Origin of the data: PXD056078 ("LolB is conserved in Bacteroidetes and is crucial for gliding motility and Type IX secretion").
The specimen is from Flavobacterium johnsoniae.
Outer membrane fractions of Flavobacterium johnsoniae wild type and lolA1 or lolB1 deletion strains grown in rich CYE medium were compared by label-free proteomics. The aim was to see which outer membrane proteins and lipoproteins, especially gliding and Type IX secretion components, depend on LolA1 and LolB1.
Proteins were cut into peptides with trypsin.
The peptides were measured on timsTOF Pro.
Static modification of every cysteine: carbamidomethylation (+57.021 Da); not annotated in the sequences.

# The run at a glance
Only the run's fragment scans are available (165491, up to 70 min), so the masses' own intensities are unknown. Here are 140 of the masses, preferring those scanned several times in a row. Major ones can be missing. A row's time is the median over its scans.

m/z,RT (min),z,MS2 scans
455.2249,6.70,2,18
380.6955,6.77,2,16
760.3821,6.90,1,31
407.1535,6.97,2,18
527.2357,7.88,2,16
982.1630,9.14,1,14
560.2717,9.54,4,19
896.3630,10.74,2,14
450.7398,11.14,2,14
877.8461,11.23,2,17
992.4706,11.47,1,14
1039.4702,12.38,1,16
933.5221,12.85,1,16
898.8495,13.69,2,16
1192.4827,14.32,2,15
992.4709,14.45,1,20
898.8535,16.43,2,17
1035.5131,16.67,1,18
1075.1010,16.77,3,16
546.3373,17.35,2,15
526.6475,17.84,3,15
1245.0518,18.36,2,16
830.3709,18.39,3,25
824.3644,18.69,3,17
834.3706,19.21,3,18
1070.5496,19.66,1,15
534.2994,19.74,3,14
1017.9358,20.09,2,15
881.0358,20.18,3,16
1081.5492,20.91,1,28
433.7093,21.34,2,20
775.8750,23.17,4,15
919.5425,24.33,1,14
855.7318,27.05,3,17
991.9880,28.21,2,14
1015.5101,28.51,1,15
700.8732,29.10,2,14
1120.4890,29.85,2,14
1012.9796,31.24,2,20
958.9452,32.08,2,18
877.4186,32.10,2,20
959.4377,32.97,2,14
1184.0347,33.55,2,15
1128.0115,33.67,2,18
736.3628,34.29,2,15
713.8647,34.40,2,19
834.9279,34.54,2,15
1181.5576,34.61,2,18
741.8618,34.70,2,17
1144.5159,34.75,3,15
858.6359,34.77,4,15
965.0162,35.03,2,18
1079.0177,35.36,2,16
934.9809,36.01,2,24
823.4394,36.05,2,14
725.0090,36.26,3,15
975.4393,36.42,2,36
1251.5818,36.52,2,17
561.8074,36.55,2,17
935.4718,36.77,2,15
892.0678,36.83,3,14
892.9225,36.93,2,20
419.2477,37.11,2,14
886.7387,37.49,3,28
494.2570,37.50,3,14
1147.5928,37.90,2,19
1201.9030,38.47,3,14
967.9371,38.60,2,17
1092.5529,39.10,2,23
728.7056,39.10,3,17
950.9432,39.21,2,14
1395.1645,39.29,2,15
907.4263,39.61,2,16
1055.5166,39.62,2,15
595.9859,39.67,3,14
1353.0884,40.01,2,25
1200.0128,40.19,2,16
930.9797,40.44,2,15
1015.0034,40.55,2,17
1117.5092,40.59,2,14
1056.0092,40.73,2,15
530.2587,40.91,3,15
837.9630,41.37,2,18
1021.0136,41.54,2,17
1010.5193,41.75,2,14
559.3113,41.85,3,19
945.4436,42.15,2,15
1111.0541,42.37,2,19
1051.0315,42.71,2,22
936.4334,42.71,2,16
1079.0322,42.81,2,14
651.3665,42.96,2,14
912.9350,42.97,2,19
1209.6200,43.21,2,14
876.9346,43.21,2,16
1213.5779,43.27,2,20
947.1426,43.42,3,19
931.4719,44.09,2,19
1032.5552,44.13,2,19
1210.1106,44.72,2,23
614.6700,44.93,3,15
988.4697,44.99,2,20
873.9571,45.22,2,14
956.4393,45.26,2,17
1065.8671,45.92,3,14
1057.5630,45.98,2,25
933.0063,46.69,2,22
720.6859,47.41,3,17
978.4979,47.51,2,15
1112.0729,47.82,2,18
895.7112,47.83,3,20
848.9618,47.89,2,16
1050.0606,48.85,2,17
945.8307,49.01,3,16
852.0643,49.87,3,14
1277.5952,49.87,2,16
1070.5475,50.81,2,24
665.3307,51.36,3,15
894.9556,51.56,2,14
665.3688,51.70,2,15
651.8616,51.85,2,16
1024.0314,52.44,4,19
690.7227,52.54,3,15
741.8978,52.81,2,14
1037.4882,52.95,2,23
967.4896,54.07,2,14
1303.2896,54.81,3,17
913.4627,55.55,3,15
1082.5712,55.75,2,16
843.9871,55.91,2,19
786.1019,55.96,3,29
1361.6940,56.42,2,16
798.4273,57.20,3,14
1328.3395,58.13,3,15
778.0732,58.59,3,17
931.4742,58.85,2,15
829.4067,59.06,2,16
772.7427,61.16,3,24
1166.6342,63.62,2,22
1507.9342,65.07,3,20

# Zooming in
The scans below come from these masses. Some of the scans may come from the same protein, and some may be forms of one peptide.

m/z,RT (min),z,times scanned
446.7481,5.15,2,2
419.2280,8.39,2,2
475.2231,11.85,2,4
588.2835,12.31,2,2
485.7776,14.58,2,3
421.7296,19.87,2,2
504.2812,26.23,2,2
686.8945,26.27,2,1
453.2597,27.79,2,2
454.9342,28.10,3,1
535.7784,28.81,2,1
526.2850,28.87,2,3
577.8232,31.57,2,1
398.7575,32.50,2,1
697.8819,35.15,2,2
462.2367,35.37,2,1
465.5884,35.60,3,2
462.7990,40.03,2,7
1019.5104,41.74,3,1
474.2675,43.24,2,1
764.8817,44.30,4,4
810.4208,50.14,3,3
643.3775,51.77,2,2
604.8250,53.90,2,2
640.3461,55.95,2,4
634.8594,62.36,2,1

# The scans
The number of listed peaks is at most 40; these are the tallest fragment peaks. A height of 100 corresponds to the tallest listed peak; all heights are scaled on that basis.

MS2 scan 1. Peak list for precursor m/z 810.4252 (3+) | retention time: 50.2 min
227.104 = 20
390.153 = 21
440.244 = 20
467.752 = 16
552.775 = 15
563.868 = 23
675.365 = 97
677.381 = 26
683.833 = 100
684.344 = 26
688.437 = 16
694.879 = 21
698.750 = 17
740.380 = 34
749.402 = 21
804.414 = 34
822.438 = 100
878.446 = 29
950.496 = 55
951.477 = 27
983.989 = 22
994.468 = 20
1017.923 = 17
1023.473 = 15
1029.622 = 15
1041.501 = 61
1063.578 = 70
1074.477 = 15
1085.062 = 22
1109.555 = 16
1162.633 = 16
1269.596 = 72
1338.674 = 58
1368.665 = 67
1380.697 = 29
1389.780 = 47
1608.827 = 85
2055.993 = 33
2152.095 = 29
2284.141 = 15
Peak assignments: {"227.10": "int PE", "675.37": "y6", "683.83": "b11++", "694.88": "y12++", "740.38": "b12++", "749.40": "b6", "804.41": "b13++", "822.44": "y7", "878.45": "b7", "950.50": "y8", "983.99": "b16-H2O++", "1023.47": "b8-H2O", "1041.50": "b8", "1063.58": "y9", "1085.06": "b18++", "1162.63": "y10", "2055.99": "b17", "2152.10": "b18-NH3"}
Call: VNYKPFEYPEVLQFTEAINK [high, 99%]

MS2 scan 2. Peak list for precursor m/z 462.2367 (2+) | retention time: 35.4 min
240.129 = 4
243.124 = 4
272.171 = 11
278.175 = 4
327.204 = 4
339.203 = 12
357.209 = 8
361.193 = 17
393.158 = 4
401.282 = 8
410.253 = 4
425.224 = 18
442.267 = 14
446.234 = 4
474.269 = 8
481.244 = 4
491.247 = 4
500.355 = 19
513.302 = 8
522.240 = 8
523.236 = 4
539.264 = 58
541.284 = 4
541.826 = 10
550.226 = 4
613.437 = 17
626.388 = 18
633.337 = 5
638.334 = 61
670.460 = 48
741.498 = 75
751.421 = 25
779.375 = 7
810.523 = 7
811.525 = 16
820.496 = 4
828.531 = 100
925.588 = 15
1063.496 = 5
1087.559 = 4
Peak assignments: {"327.20": "int LVN", "393.16": "int NFM", "425.22": "y3", "474.27": "int LVNF", "481.24": "b5-H2O", "522.24": "y4-NH3", "539.26": "y4", "638.33": "y5", "751.42": "y6"}
Call: GDLVNFMK [high, 99%]

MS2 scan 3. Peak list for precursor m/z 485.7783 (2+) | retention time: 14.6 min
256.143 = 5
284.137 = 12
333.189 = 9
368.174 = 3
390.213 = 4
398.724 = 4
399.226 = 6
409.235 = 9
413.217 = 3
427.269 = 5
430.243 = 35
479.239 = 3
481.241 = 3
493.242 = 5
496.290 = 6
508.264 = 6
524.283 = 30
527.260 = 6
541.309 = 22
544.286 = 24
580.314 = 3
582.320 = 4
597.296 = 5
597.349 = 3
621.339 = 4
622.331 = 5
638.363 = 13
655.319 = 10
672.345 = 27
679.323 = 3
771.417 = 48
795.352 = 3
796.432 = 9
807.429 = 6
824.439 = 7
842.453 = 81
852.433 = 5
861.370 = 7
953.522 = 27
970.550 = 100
Peak assignments: {"256.14": "int PW-CO", "284.14": "int PW", "333.19": "y2", "413.22": "y3-NH3", "427.27": "b4", "430.24": "y3", "524.28": "b5-NH3", "527.26": "y4-NH3", "541.31": "b5", "544.29": "y4", "621.34": "b6-NH3", "638.36": "b6", "655.32": "y5-NH3", "672.35": "y5", "771.42": "y6", "824.44": "b7", "842.45": "y7", "970.55": "precursor"}
Call: KAVQNPWK [high, 99%]

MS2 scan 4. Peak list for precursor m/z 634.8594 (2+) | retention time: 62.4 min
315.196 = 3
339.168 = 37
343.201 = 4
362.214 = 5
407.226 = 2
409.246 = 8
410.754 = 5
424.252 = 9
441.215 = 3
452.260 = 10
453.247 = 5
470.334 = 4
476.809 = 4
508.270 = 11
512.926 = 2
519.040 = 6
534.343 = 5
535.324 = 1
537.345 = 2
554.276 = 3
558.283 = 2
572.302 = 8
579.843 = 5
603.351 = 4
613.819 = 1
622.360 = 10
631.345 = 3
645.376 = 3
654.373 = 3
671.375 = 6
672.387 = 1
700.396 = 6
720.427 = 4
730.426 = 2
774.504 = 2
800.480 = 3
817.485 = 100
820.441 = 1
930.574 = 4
Peak assignments: {"339.17": "b3", "343.20": "y3-H2O", "409.25": "y7++", "508.27": "y4", "603.35": "y5-H2O", "631.35": "b6-NH3", "671.38": "int PVIFDV", "720.43": "y6", "817.49": "y7", "930.57": "y8"}
Call: (pyro)-QINIPVIFDVK [fairly high, 90%]

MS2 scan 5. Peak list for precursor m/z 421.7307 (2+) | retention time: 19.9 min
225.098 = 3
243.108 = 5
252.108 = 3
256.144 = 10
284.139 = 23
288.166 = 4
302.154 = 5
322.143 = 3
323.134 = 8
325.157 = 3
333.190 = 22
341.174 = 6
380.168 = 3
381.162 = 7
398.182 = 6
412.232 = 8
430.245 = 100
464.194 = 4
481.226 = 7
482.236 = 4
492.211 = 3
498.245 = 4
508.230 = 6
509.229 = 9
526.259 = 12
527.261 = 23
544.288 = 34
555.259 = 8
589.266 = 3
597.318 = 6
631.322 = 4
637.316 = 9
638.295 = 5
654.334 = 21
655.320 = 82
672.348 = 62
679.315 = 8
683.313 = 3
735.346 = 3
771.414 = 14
Relative to scan 3, the neutral mass is about 128.10 Da lighter. Recurring here: that scan's y2, y3, y4, y5 and y6.
Peak assignments: {"243.11": "int QN", "256.14": "int PW-CO", "284.14": "int PW", "333.19": "y2", "398.18": "int NPW", "412.23": "y3-H2O", "430.25": "y3", "527.26": "y4-NH3", "544.29": "y4", "655.32": "y5-NH3", "672.35": "y5", "679.32": "b6-NH3", "771.41": "y6"}
Call: AVQNPWK [high, 99%]

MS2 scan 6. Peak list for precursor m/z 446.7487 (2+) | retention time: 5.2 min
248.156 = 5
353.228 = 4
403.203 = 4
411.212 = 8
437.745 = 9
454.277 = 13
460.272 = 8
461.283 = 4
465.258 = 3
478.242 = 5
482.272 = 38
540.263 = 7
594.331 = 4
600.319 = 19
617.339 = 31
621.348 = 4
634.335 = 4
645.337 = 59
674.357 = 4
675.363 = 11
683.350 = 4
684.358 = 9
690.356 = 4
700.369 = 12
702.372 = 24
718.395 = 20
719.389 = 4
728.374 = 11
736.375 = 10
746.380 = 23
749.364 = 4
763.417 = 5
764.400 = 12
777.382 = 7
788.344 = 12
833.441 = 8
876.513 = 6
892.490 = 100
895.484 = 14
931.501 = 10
Peak assignments: {"248.16": "y2", "353.23": "b3", "437.75": "precursor-H2O++", "454.28": "a4", "482.27": "b4", "540.26": "y4", "617.34": "a5", "645.34": "b5", "728.37": "b6-H2O", "736.38": "y6", "746.38": "b6", "892.49": "precursor"}
Call: RPVEYTK [fairly high, 90%]

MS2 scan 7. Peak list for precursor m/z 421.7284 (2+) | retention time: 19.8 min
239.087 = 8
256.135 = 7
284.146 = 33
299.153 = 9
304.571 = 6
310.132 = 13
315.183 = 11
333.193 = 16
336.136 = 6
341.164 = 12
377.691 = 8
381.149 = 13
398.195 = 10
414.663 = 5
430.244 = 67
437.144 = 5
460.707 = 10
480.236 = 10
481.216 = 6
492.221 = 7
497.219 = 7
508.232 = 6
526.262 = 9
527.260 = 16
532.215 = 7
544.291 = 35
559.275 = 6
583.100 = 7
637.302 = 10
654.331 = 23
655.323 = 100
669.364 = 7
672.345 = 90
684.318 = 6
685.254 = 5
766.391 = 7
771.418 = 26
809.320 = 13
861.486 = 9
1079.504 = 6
The same precursor as scan 5 and at about the same time. Shared peaks include that scan's y2, y3, y4, y5 and y6.
Peak assignments: {"315.18": "y2-H2O", "333.19": "y2", "377.69": "y6-NH3++", "430.24": "y3", "527.26": "y4-NH3", "544.29": "y4", "655.32": "y5-NH3", "672.35": "y5", "771.42": "y6"}
Call: AVQNPWK [high, 99%]

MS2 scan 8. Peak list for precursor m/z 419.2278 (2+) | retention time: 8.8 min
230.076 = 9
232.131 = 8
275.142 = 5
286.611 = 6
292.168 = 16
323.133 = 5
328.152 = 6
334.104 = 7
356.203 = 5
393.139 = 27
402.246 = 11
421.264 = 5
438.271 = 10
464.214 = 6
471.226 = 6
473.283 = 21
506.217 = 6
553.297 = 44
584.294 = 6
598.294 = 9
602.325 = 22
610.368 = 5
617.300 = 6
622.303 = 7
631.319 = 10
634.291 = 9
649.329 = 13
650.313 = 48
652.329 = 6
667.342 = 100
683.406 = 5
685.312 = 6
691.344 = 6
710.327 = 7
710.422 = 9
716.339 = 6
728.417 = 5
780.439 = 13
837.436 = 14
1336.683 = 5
Peak assignments: {"230.08": "int ND", "292.17": "int YK", "393.14": "int NDY", "438.27": "y3", "553.30": "y4", "649.33": "y5-H2O", "650.31": "y5-NH3", "667.34": "y5", "691.34": "b6", "780.44": "y6"}
Call: GLNDYKK [high, 98%]

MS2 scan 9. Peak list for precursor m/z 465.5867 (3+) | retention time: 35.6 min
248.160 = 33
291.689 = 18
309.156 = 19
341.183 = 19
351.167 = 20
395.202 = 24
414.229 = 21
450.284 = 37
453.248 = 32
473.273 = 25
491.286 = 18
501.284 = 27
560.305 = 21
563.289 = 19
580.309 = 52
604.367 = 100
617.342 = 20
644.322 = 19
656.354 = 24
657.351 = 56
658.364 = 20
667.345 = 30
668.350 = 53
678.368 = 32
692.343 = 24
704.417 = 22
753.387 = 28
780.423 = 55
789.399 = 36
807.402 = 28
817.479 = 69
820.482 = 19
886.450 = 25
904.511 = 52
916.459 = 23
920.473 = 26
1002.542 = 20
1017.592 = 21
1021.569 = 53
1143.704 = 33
Peak assignments: {"248.16": "y2", "473.27": "y4-H2O", "491.29": "y4", "604.37": "y5", "817.48": "y7", "904.51": "y8", "1017.59": "y9"}
Call: VDYLSNVLKDTK [high, 99%]

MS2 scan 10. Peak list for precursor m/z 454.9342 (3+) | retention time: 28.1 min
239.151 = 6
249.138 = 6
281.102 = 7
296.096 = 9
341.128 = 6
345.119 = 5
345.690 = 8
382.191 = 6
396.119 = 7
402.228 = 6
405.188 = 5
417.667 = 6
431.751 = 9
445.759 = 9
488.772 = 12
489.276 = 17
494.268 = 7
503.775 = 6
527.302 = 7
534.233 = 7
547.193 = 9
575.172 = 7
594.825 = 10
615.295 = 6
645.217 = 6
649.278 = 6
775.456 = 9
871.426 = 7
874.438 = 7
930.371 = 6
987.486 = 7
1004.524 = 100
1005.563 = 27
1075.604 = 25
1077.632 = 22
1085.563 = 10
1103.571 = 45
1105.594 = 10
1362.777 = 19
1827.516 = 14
Peak assignments: {"345.69": "b5++", "402.23": "b6++", "527.30": "b4", "987.49": "b8-NH3", "1004.52": "b8", "1362.78": "precursor"}
Call: RRVDYLSNVLK [fairly high, 90%]

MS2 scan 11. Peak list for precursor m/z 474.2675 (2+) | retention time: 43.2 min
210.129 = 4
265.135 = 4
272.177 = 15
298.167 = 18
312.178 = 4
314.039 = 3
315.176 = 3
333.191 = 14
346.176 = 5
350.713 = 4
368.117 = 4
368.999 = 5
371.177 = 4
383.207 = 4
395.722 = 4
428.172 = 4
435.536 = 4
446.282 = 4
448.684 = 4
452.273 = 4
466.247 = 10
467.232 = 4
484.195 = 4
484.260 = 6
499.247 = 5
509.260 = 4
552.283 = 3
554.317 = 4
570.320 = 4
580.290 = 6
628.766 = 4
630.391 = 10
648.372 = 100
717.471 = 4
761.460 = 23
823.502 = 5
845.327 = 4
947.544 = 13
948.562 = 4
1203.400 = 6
Peak assignments: {"272.18": "a2", "333.19": "y2", "383.21": "b3-H2O", "446.28": "y3", "484.26": "b4-H2O", "648.37": "y5", "761.46": "y6"}
Call: WITTLWK [fairly high, 95%]

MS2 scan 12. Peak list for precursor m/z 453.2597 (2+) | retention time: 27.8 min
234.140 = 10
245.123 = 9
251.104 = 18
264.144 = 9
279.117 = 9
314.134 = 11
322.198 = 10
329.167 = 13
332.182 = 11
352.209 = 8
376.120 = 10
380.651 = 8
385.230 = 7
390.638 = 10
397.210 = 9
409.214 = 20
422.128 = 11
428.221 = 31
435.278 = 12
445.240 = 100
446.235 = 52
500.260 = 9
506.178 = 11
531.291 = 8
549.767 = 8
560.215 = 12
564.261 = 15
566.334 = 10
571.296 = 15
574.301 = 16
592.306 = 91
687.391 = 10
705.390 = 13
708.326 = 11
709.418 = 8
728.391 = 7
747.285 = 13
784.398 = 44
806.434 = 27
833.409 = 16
Peak assignments: {"428.22": "y4-NH3", "445.24": "y4", "574.30": "y5-H2O", "592.31": "y5", "687.39": "y6-H2O", "705.39": "y6", "806.43": "y7"}
Call: VTIFPNSK [high, 99%]

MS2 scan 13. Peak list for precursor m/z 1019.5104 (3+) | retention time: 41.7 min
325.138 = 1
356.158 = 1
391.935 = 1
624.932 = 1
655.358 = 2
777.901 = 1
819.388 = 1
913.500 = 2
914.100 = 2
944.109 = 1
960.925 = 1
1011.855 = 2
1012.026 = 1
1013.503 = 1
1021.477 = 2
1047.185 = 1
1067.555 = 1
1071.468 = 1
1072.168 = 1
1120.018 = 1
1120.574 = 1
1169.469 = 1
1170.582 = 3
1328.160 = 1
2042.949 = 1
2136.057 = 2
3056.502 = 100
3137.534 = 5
Peak assignments: {"819.39": "b7", "913.50": "y7", "1013.50": "precursor-H2O+++", "1067.56": "y9", "3056.50": "precursor"}
Call: STTLEWTTPVEHIHGNWPGEIPHVYR [low, 60%]

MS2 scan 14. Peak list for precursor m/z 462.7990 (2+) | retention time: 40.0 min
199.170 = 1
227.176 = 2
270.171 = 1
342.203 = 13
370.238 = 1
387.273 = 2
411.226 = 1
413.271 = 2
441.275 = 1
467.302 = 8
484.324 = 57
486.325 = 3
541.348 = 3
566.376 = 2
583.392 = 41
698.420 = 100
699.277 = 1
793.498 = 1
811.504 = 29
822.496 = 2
Peak assignments: {"227.18": "b2", "342.20": "b3", "387.27": "y3", "411.23": "int DVPV", "441.28": "b4", "467.30": "y4-NH3", "484.32": "y4", "583.39": "y5", "698.42": "y6", "793.50": "y7-H2O", "811.50": "y7"}
Call: LLDVPVIR [high, 99%]

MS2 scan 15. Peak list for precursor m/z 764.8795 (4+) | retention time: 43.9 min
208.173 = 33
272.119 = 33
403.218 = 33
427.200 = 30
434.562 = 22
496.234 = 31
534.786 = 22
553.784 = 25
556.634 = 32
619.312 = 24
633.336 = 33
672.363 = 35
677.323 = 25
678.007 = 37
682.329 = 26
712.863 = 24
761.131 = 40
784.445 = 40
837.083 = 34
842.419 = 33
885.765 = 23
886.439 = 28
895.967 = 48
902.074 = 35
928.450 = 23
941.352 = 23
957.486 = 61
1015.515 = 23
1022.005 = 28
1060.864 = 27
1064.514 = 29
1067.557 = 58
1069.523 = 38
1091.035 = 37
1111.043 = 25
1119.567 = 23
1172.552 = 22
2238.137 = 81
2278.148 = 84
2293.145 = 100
Peak assignments: {"272.12": "b3-H2O", "403.22": "b4", "712.86": "y12++", "784.45": "y6", "842.42": "y21+++", "1067.56": "y9", "1111.04": "y19-NH3++", "1119.57": "y19++", "2238.14": "y19"}
Call: STTLEWTTPVEHIHGNWPGEIPHVYR [low, 60%]

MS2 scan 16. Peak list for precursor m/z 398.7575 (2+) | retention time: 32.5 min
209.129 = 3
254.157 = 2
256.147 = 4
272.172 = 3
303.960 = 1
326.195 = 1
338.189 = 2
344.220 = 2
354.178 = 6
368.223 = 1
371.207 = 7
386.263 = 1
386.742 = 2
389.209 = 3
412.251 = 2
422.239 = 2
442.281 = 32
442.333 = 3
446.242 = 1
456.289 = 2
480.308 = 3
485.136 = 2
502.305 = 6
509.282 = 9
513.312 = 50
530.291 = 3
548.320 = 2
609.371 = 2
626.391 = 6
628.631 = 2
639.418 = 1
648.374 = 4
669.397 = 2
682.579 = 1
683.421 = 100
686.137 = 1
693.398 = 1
Peak assignments: {"272.17": "y2", "368.22": "y3-NH3", "412.25": "b5", "442.28": "y4", "513.31": "y5", "609.37": "y6-NH3", "626.39": "y6", "683.42": "y7"}
Call: IGLAGLPR [high, 99%]

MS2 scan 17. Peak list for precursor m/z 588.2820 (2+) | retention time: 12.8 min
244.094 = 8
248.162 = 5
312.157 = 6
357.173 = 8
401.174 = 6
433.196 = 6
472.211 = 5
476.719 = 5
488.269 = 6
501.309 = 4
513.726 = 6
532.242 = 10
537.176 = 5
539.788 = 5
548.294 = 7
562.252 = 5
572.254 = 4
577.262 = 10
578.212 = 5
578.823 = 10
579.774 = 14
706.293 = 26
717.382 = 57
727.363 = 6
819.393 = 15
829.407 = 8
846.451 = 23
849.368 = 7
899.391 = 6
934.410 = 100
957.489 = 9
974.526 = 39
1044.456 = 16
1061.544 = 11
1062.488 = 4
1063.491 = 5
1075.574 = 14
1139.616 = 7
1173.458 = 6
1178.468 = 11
Peak assignments: {"357.17": "b3", "577.26": "y5", "579.77": "precursor-NH3++", "706.29": "y6", "819.39": "y7", "934.41": "y8", "1044.46": "y9-H2O", "1062.49": "y9", "1063.49": "y9 13C"}
Call: LQDIENDNSK [high, 99%]

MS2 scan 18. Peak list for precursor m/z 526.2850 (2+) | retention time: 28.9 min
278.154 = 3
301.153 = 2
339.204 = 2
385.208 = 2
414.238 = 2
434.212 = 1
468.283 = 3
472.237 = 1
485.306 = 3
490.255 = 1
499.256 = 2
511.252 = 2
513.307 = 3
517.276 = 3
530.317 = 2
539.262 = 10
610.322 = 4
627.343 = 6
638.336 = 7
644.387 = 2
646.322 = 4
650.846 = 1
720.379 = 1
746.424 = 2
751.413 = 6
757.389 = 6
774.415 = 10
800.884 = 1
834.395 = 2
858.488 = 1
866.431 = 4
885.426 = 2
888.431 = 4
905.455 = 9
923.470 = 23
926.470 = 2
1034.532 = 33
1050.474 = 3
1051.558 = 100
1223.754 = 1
Compared with scan 2, this peptide measures about 128.10 Da heavier. The peaks in common include scan 2's y4, y5 and y6.
Peak assignments: {"278.15": "y2", "301.15": "b3", "385.21": "int GDLV", "414.24": "b4", "485.31": "a5", "513.31": "b5", "517.28": "precursor-H2O++", "539.26": "y4", "610.32": "b6-NH3", "627.34": "b6", "638.34": "y5", "746.42": "a7", "751.41": "y6", "757.39": "b7-NH3", "774.42": "b7", "866.43": "y7", "888.43": "b8-NH3", "905.46": "b8", "923.47": "y8", "1051.56": "precursor"}
Call: KGDLVNFMK [high, 99%]

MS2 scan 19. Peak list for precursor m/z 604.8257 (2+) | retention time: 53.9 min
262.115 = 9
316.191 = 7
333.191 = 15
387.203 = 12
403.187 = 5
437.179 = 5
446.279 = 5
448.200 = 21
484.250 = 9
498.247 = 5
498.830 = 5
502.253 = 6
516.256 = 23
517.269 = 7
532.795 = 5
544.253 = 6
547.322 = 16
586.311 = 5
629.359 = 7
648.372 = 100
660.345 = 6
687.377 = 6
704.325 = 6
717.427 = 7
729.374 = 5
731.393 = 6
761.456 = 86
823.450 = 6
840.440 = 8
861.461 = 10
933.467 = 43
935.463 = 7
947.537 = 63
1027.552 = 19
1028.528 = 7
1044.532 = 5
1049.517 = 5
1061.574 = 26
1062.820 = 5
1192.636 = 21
Against scan 11, the neutral mass is about 261.12 Da heavier. Recurring here: scan 11's y2, y3, y5 and y6.
Peak assignments: {"262.12": "b2", "333.19": "y2", "446.28": "y3", "448.20": "b3", "544.25": "b4-NH3", "547.32": "y4", "648.37": "y5", "761.46": "y6", "947.54": "y7", "1044.53": "b8-H2O", "1061.57": "y8"}
Call: FNWITTLWK [high, 99%]

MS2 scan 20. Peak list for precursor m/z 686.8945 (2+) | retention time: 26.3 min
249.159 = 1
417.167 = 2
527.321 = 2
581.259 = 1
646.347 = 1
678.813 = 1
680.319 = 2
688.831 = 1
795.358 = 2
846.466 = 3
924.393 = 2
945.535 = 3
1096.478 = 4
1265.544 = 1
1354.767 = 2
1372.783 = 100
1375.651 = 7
Peak assignments: {"527.32": "b5", "646.35": "y8", "846.47": "y10", "945.54": "y11", "1372.78": "precursor"}
Call: KGEIVSIVGASGAGK [low, 60%]
Probable second peptide in the scan: YITAEDVGM(ox)ETK (2+, m/z 686.82): y5 581.26, y7 795.36, y8 924.39, y10 1096.48

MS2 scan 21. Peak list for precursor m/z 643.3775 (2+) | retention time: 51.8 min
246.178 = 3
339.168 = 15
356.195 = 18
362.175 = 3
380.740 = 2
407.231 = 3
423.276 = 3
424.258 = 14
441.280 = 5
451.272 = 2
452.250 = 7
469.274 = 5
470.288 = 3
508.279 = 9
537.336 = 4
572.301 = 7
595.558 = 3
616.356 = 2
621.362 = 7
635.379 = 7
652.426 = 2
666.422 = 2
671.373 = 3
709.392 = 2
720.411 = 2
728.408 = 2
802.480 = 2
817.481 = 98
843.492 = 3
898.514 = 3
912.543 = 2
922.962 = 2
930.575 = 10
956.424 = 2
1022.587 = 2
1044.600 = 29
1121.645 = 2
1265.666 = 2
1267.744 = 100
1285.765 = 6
Compared with scan 4, this peptide measures about 17.04 Da heavier. The peaks in common include scan 4's y4, y7 and y8. Moved by the same mass: that scan's b3 to 356.20.
Peak assignments: {"246.18": "y2", "339.17": "b3-NH3", "356.20": "b3", "424.26": "int NIPV", "441.28": "a4", "451.27": "b4-H2O", "452.25": "b4-NH3", "469.27": "b4", "508.28": "y4", "621.36": "y5", "671.37": "int PVIFDV", "817.48": "y7", "912.54": "y8-H2O", "930.58": "y8", "1022.59": "b9-H2O", "1044.60": "y9", "1121.65": "b10-H2O"}
Call: QINIPVIFDVK [high, 99%]

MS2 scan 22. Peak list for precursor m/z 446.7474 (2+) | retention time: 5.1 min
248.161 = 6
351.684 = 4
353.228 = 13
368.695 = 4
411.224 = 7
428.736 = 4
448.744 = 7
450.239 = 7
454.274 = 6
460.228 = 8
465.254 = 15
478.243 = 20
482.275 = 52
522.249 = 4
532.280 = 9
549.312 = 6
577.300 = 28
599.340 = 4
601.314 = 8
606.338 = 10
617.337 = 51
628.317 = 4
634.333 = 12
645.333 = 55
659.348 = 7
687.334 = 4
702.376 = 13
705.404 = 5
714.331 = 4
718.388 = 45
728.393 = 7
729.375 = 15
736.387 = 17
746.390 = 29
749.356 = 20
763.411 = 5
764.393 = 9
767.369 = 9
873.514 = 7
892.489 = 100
The same precursor as scan 6 and at about the same time. The peaks in common include that scan's b3, b4, b5, b6, y2 and y6.
Peak assignments: {"248.16": "y2", "353.23": "b3", "368.70": "y6++", "411.22": "y3", "454.27": "a4", "465.25": "b4-NH3", "482.28": "b4", "522.25": "y4-H2O", "617.34": "a5", "628.32": "b5-NH3", "645.33": "b5", "718.39": "y6-H2O", "736.39": "y6", "746.39": "b6", "892.49": "precursor"}
Call: RPVEYTK [high, 98%]

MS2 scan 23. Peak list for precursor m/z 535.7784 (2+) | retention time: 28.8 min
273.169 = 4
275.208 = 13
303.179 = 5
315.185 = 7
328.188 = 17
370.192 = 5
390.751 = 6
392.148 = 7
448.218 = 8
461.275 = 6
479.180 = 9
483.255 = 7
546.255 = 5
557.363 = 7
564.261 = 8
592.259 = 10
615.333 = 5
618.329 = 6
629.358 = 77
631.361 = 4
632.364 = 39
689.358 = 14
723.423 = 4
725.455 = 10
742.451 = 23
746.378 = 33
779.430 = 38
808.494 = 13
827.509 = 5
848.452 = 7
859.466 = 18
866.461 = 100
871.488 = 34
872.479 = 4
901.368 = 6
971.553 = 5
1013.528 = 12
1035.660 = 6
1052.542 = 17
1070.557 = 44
Peak assignments: {"275.21": "y2", "392.15": "int FDE", "479.18": "int SFDE", "615.33": "y5-NH3", "632.36": "y5", "779.43": "y6", "848.45": "y7-H2O", "866.46": "y7", "1013.53": "y8", "1070.56": "precursor"}
Call: GFSFDEIKK [high, 99%]
Probable second peptide in the scan: VVEIPASNLK (2+, m/z 535.31): b3 328.19, y4 461.28, y6 629.36, y7 742.45, y8 871.49

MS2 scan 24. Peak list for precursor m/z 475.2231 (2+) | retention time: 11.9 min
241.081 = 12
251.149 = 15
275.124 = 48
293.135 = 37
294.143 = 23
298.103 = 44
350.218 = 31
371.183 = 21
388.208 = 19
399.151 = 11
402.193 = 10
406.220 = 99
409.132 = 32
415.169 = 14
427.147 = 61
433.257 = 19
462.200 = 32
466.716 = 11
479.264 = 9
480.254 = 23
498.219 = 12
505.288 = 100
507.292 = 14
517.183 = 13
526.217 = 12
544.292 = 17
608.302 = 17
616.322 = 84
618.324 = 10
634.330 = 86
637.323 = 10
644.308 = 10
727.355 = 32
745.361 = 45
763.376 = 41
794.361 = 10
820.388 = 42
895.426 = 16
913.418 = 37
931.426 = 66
Peak assignments: {"251.15": "int LH", "275.12": "y2-H2O", "293.14": "y2", "298.10": "b3-H2O", "350.22": "int VLH", "388.21": "y3-H2O", "406.22": "y3", "427.15": "b4-H2O", "479.26": "int EVLH", "505.29": "y4", "526.22": "b5-H2O", "616.32": "y5-H2O", "634.33": "y5", "745.36": "y6-H2O", "763.38": "y6", "794.36": "b7", "820.39": "y7"}
Call: EGEEVLHH [high, 99%]

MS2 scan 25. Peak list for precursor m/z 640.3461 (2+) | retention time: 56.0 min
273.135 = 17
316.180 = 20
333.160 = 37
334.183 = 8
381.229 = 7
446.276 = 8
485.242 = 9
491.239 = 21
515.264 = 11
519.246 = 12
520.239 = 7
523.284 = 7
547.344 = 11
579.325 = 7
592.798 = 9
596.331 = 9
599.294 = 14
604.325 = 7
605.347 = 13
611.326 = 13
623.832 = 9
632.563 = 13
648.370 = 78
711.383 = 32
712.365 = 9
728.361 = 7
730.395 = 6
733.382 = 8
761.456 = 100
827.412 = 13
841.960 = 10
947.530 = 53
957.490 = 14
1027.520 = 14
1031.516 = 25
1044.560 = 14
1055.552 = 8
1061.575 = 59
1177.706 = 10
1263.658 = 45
Compared with scan 19, the neutral mass is about 71.04 Da heavier. The peaks in common include scan 19's y3, y5, y6, y7 and y8. Shifted by that mass: scan 19's b2 to 333.16 (b3 here).
Peak assignments: {"316.18": "y5-NH3++", "333.16": "b3", "381.23": "y6++", "446.28": "y3", "515.26": "int NWIT", "648.37": "y5", "761.46": "y6", "947.53": "y7", "1044.56": "y8-NH3", "1061.58": "y8"}
Call: AFNWITTLWK [high, 99%]

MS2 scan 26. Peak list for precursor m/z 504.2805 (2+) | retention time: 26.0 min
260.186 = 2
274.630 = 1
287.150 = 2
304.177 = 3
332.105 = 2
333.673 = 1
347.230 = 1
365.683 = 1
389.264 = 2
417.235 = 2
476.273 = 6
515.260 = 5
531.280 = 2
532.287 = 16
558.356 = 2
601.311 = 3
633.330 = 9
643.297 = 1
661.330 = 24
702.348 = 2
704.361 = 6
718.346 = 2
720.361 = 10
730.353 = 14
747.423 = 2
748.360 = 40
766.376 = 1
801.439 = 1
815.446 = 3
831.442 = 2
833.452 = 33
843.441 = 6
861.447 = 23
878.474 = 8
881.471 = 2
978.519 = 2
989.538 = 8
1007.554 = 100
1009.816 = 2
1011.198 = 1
Peak assignments: {"287.15": "b2-NH3", "304.18": "b2", "347.23": "y3", "365.68": "b6-H2O++", "389.26": "a3", "476.27": "y4", "515.26": "b4-NH3", "532.29": "b4", "661.33": "b5", "730.35": "b6-H2O", "748.36": "b6", "833.45": "a7", "843.44": "b7-H2O", "861.45": "b7", "1007.55": "precursor"}
Call: FRIDESLK [high, 99%]

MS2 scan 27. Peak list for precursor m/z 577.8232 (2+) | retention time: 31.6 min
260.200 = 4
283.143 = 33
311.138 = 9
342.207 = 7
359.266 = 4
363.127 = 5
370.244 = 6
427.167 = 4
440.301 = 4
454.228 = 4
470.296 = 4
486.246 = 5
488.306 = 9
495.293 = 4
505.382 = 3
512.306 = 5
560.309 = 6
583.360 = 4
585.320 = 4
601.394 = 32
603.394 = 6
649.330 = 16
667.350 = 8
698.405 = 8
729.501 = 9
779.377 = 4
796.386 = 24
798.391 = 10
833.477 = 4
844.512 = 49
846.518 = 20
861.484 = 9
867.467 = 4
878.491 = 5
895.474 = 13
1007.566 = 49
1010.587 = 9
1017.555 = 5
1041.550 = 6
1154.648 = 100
Peak assignments: {"260.20": "y2", "283.14": "a2", "311.14": "b2", "359.27": "y3", "470.30": "y4-H2O", "488.31": "y4", "495.29": "y8-H2O++", "601.39": "y5", "649.33": "b5-H2O", "667.35": "b5", "729.50": "y6", "796.39": "b6", "844.51": "y7", "1007.57": "y8", "1154.65": "precursor"}
Call: FYDKLEVLK [high, 99%]

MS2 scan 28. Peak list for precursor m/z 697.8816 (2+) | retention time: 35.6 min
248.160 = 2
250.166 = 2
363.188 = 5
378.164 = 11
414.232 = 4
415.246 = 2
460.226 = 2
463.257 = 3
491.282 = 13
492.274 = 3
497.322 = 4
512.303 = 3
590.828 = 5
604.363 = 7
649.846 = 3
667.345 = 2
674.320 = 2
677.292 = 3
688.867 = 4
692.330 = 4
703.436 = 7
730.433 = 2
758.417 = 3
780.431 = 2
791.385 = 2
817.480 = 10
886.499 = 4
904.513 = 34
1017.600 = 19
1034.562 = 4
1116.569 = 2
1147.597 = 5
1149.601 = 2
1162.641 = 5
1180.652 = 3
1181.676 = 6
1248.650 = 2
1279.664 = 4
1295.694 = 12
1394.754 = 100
Same neutral mass as scan 9, at another charge and at about the same time. Recurring here: that scan's y2, y4, y5, y7, y8 and y9.
Peak assignments: {"248.16": "y2", "363.19": "y3", "378.16": "b3", "414.23": "int LSNV", "491.28": "y4", "590.83": "y10++", "604.36": "y5", "674.32": "b6-H2O", "688.87": "precursor-H2O++", "692.33": "b6", "703.44": "y6", "791.39": "b7", "817.48": "y7", "886.50": "y8-H2O", "904.51": "y8", "1017.60": "y9", "1147.60": "b10", "1162.64": "y10-H2O", "1180.65": "y10", "1248.65": "b11", "1295.69": "y11", "1394.75": "precursor"}
Call: VDYLSNVLKDTK [high, 99%]

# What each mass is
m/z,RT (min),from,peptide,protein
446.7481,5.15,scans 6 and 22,RPVEYTK,ribonucleoside-diphosphate reductase (A5FCJ5)
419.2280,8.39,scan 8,GLNDYKK,Multidrug-efflux transporter (A0A1M5JMF3)
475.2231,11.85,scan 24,EGEEVLHH,Cytochrome c oxidase subunit I (A0A1J7CNE1)
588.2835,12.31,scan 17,LQDIENDNSK,Lipoprotein-releasing system ATP-binding protein (A0A1M5P2C2)
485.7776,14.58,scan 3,KAVQNPWK,Cytochrome c oxidase subunit I (A0A1J7CNE1)
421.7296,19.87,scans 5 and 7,AVQNPWK,Cytochrome c oxidase subunit I (A0A1J7CNE1)
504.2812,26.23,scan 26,FRIDESLK,ribonucleoside-diphosphate reductase (A5FCJ5)
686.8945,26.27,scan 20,KGEIVSIVGASGAGK (uncertain),"Lipoprotein-releasing system ATP-binding protein (A0A1M5P2C2), if the peptide is right"
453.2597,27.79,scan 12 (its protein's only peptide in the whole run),VTIFPNSK,Uncharacterized protein (A0A1M5GTY3) (rests on one peptide)
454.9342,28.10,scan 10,RRVDYLSNVLK,ribonucleoside-diphosphate reductase (A5FCJ5)
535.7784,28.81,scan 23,GFSFDEIKK,Multidrug-efflux transporter (A0A1M5JMF3)
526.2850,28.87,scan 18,KGDLVNFMK,ribonucleoside-diphosphate reductase (A5FCJ5)
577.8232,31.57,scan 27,FYDKLEVLK,Lipoprotein-releasing system ATP-binding protein (A0A1M5P2C2)
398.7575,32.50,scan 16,IGLAGLPR,Cytochrome c oxidase subunit I (A0A1J7CNE1)
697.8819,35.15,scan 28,VDYLSNVLKDTK,ribonucleoside-diphosphate reductase (A5FCJ5)
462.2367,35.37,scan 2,GDLVNFMK,ribonucleoside-diphosphate reductase (A5FCJ5)
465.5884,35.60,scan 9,VDYLSNVLKDTK,ribonucleoside-diphosphate reductase (A5FCJ5)
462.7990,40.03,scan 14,LLDVPVIR,ribonucleoside-diphosphate reductase (A5FCJ5)
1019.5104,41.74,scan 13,STTLEWTTPVEHIHGNWPGEIPHVYR (uncertain),"Cytochrome c oxidase subunit I (A0A1J7CNE1), if the peptide is right"
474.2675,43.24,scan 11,WITTLWK,Cytochrome c oxidase subunit I (A0A1J7CNE1)
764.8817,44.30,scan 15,STTLEWTTPVEHIHGNWPGEIPHVYR (uncertain),"Cytochrome c oxidase subunit I (A0A1J7CNE1), if the peptide is right"
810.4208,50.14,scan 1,VNYKPFEYPEVLQFTEAINK,ribonucleoside-diphosphate reductase (A5FCJ5)
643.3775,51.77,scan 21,QINIPVIFDVK,ribonucleoside-diphosphate reductase (A5FCJ5)
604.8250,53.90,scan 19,FNWITTLWK,Cytochrome c oxidase subunit I (A0A1J7CNE1)
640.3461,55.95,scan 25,AFNWITTLWK,Cytochrome c oxidase subunit I (A0A1J7CNE1)
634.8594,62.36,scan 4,(pyro)-QINIPVIFDVK,ribonucleoside-diphosphate reductase (A5FCJ5)

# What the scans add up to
- Scans 1, 2, 4, 6, 9, 10, 14, 18, 21, 22, 26 and 28: 9 peptides of ribonucleoside-diphosphate reductase (Fjoh_4066, A5FCJ5). These scans cover residues 8-27, 120-141, 254-281 and 307-313 of its 324 residues.
- Scans 3, 5, 7, 11, 16, 19, 24 and 25: 7 peptides of Cytochrome c oxidase subunit I (BKM63_09205, A0A1J7CNE1). These scans cover residues 371-380, 482-489, 537-544 and 593-600 of its 600 residues. Scans 13 and 15 may belong here too.
- Scans 8 and 23: 2 peptides of Multidrug-efflux transporter (SAMN05444388_102607, A0A1M5JMF3). These scans cover residues 225-233 and 305-311 of its 461 residues.
- Scans 17 and 27: 2 peptides of Lipoprotein-releasing system ATP-binding protein (SAMN05444388_105198, A0A1M5P2C2). These scans cover residues 10-18 and 71-80 of its 292 residues. Scan 20 may belong here too.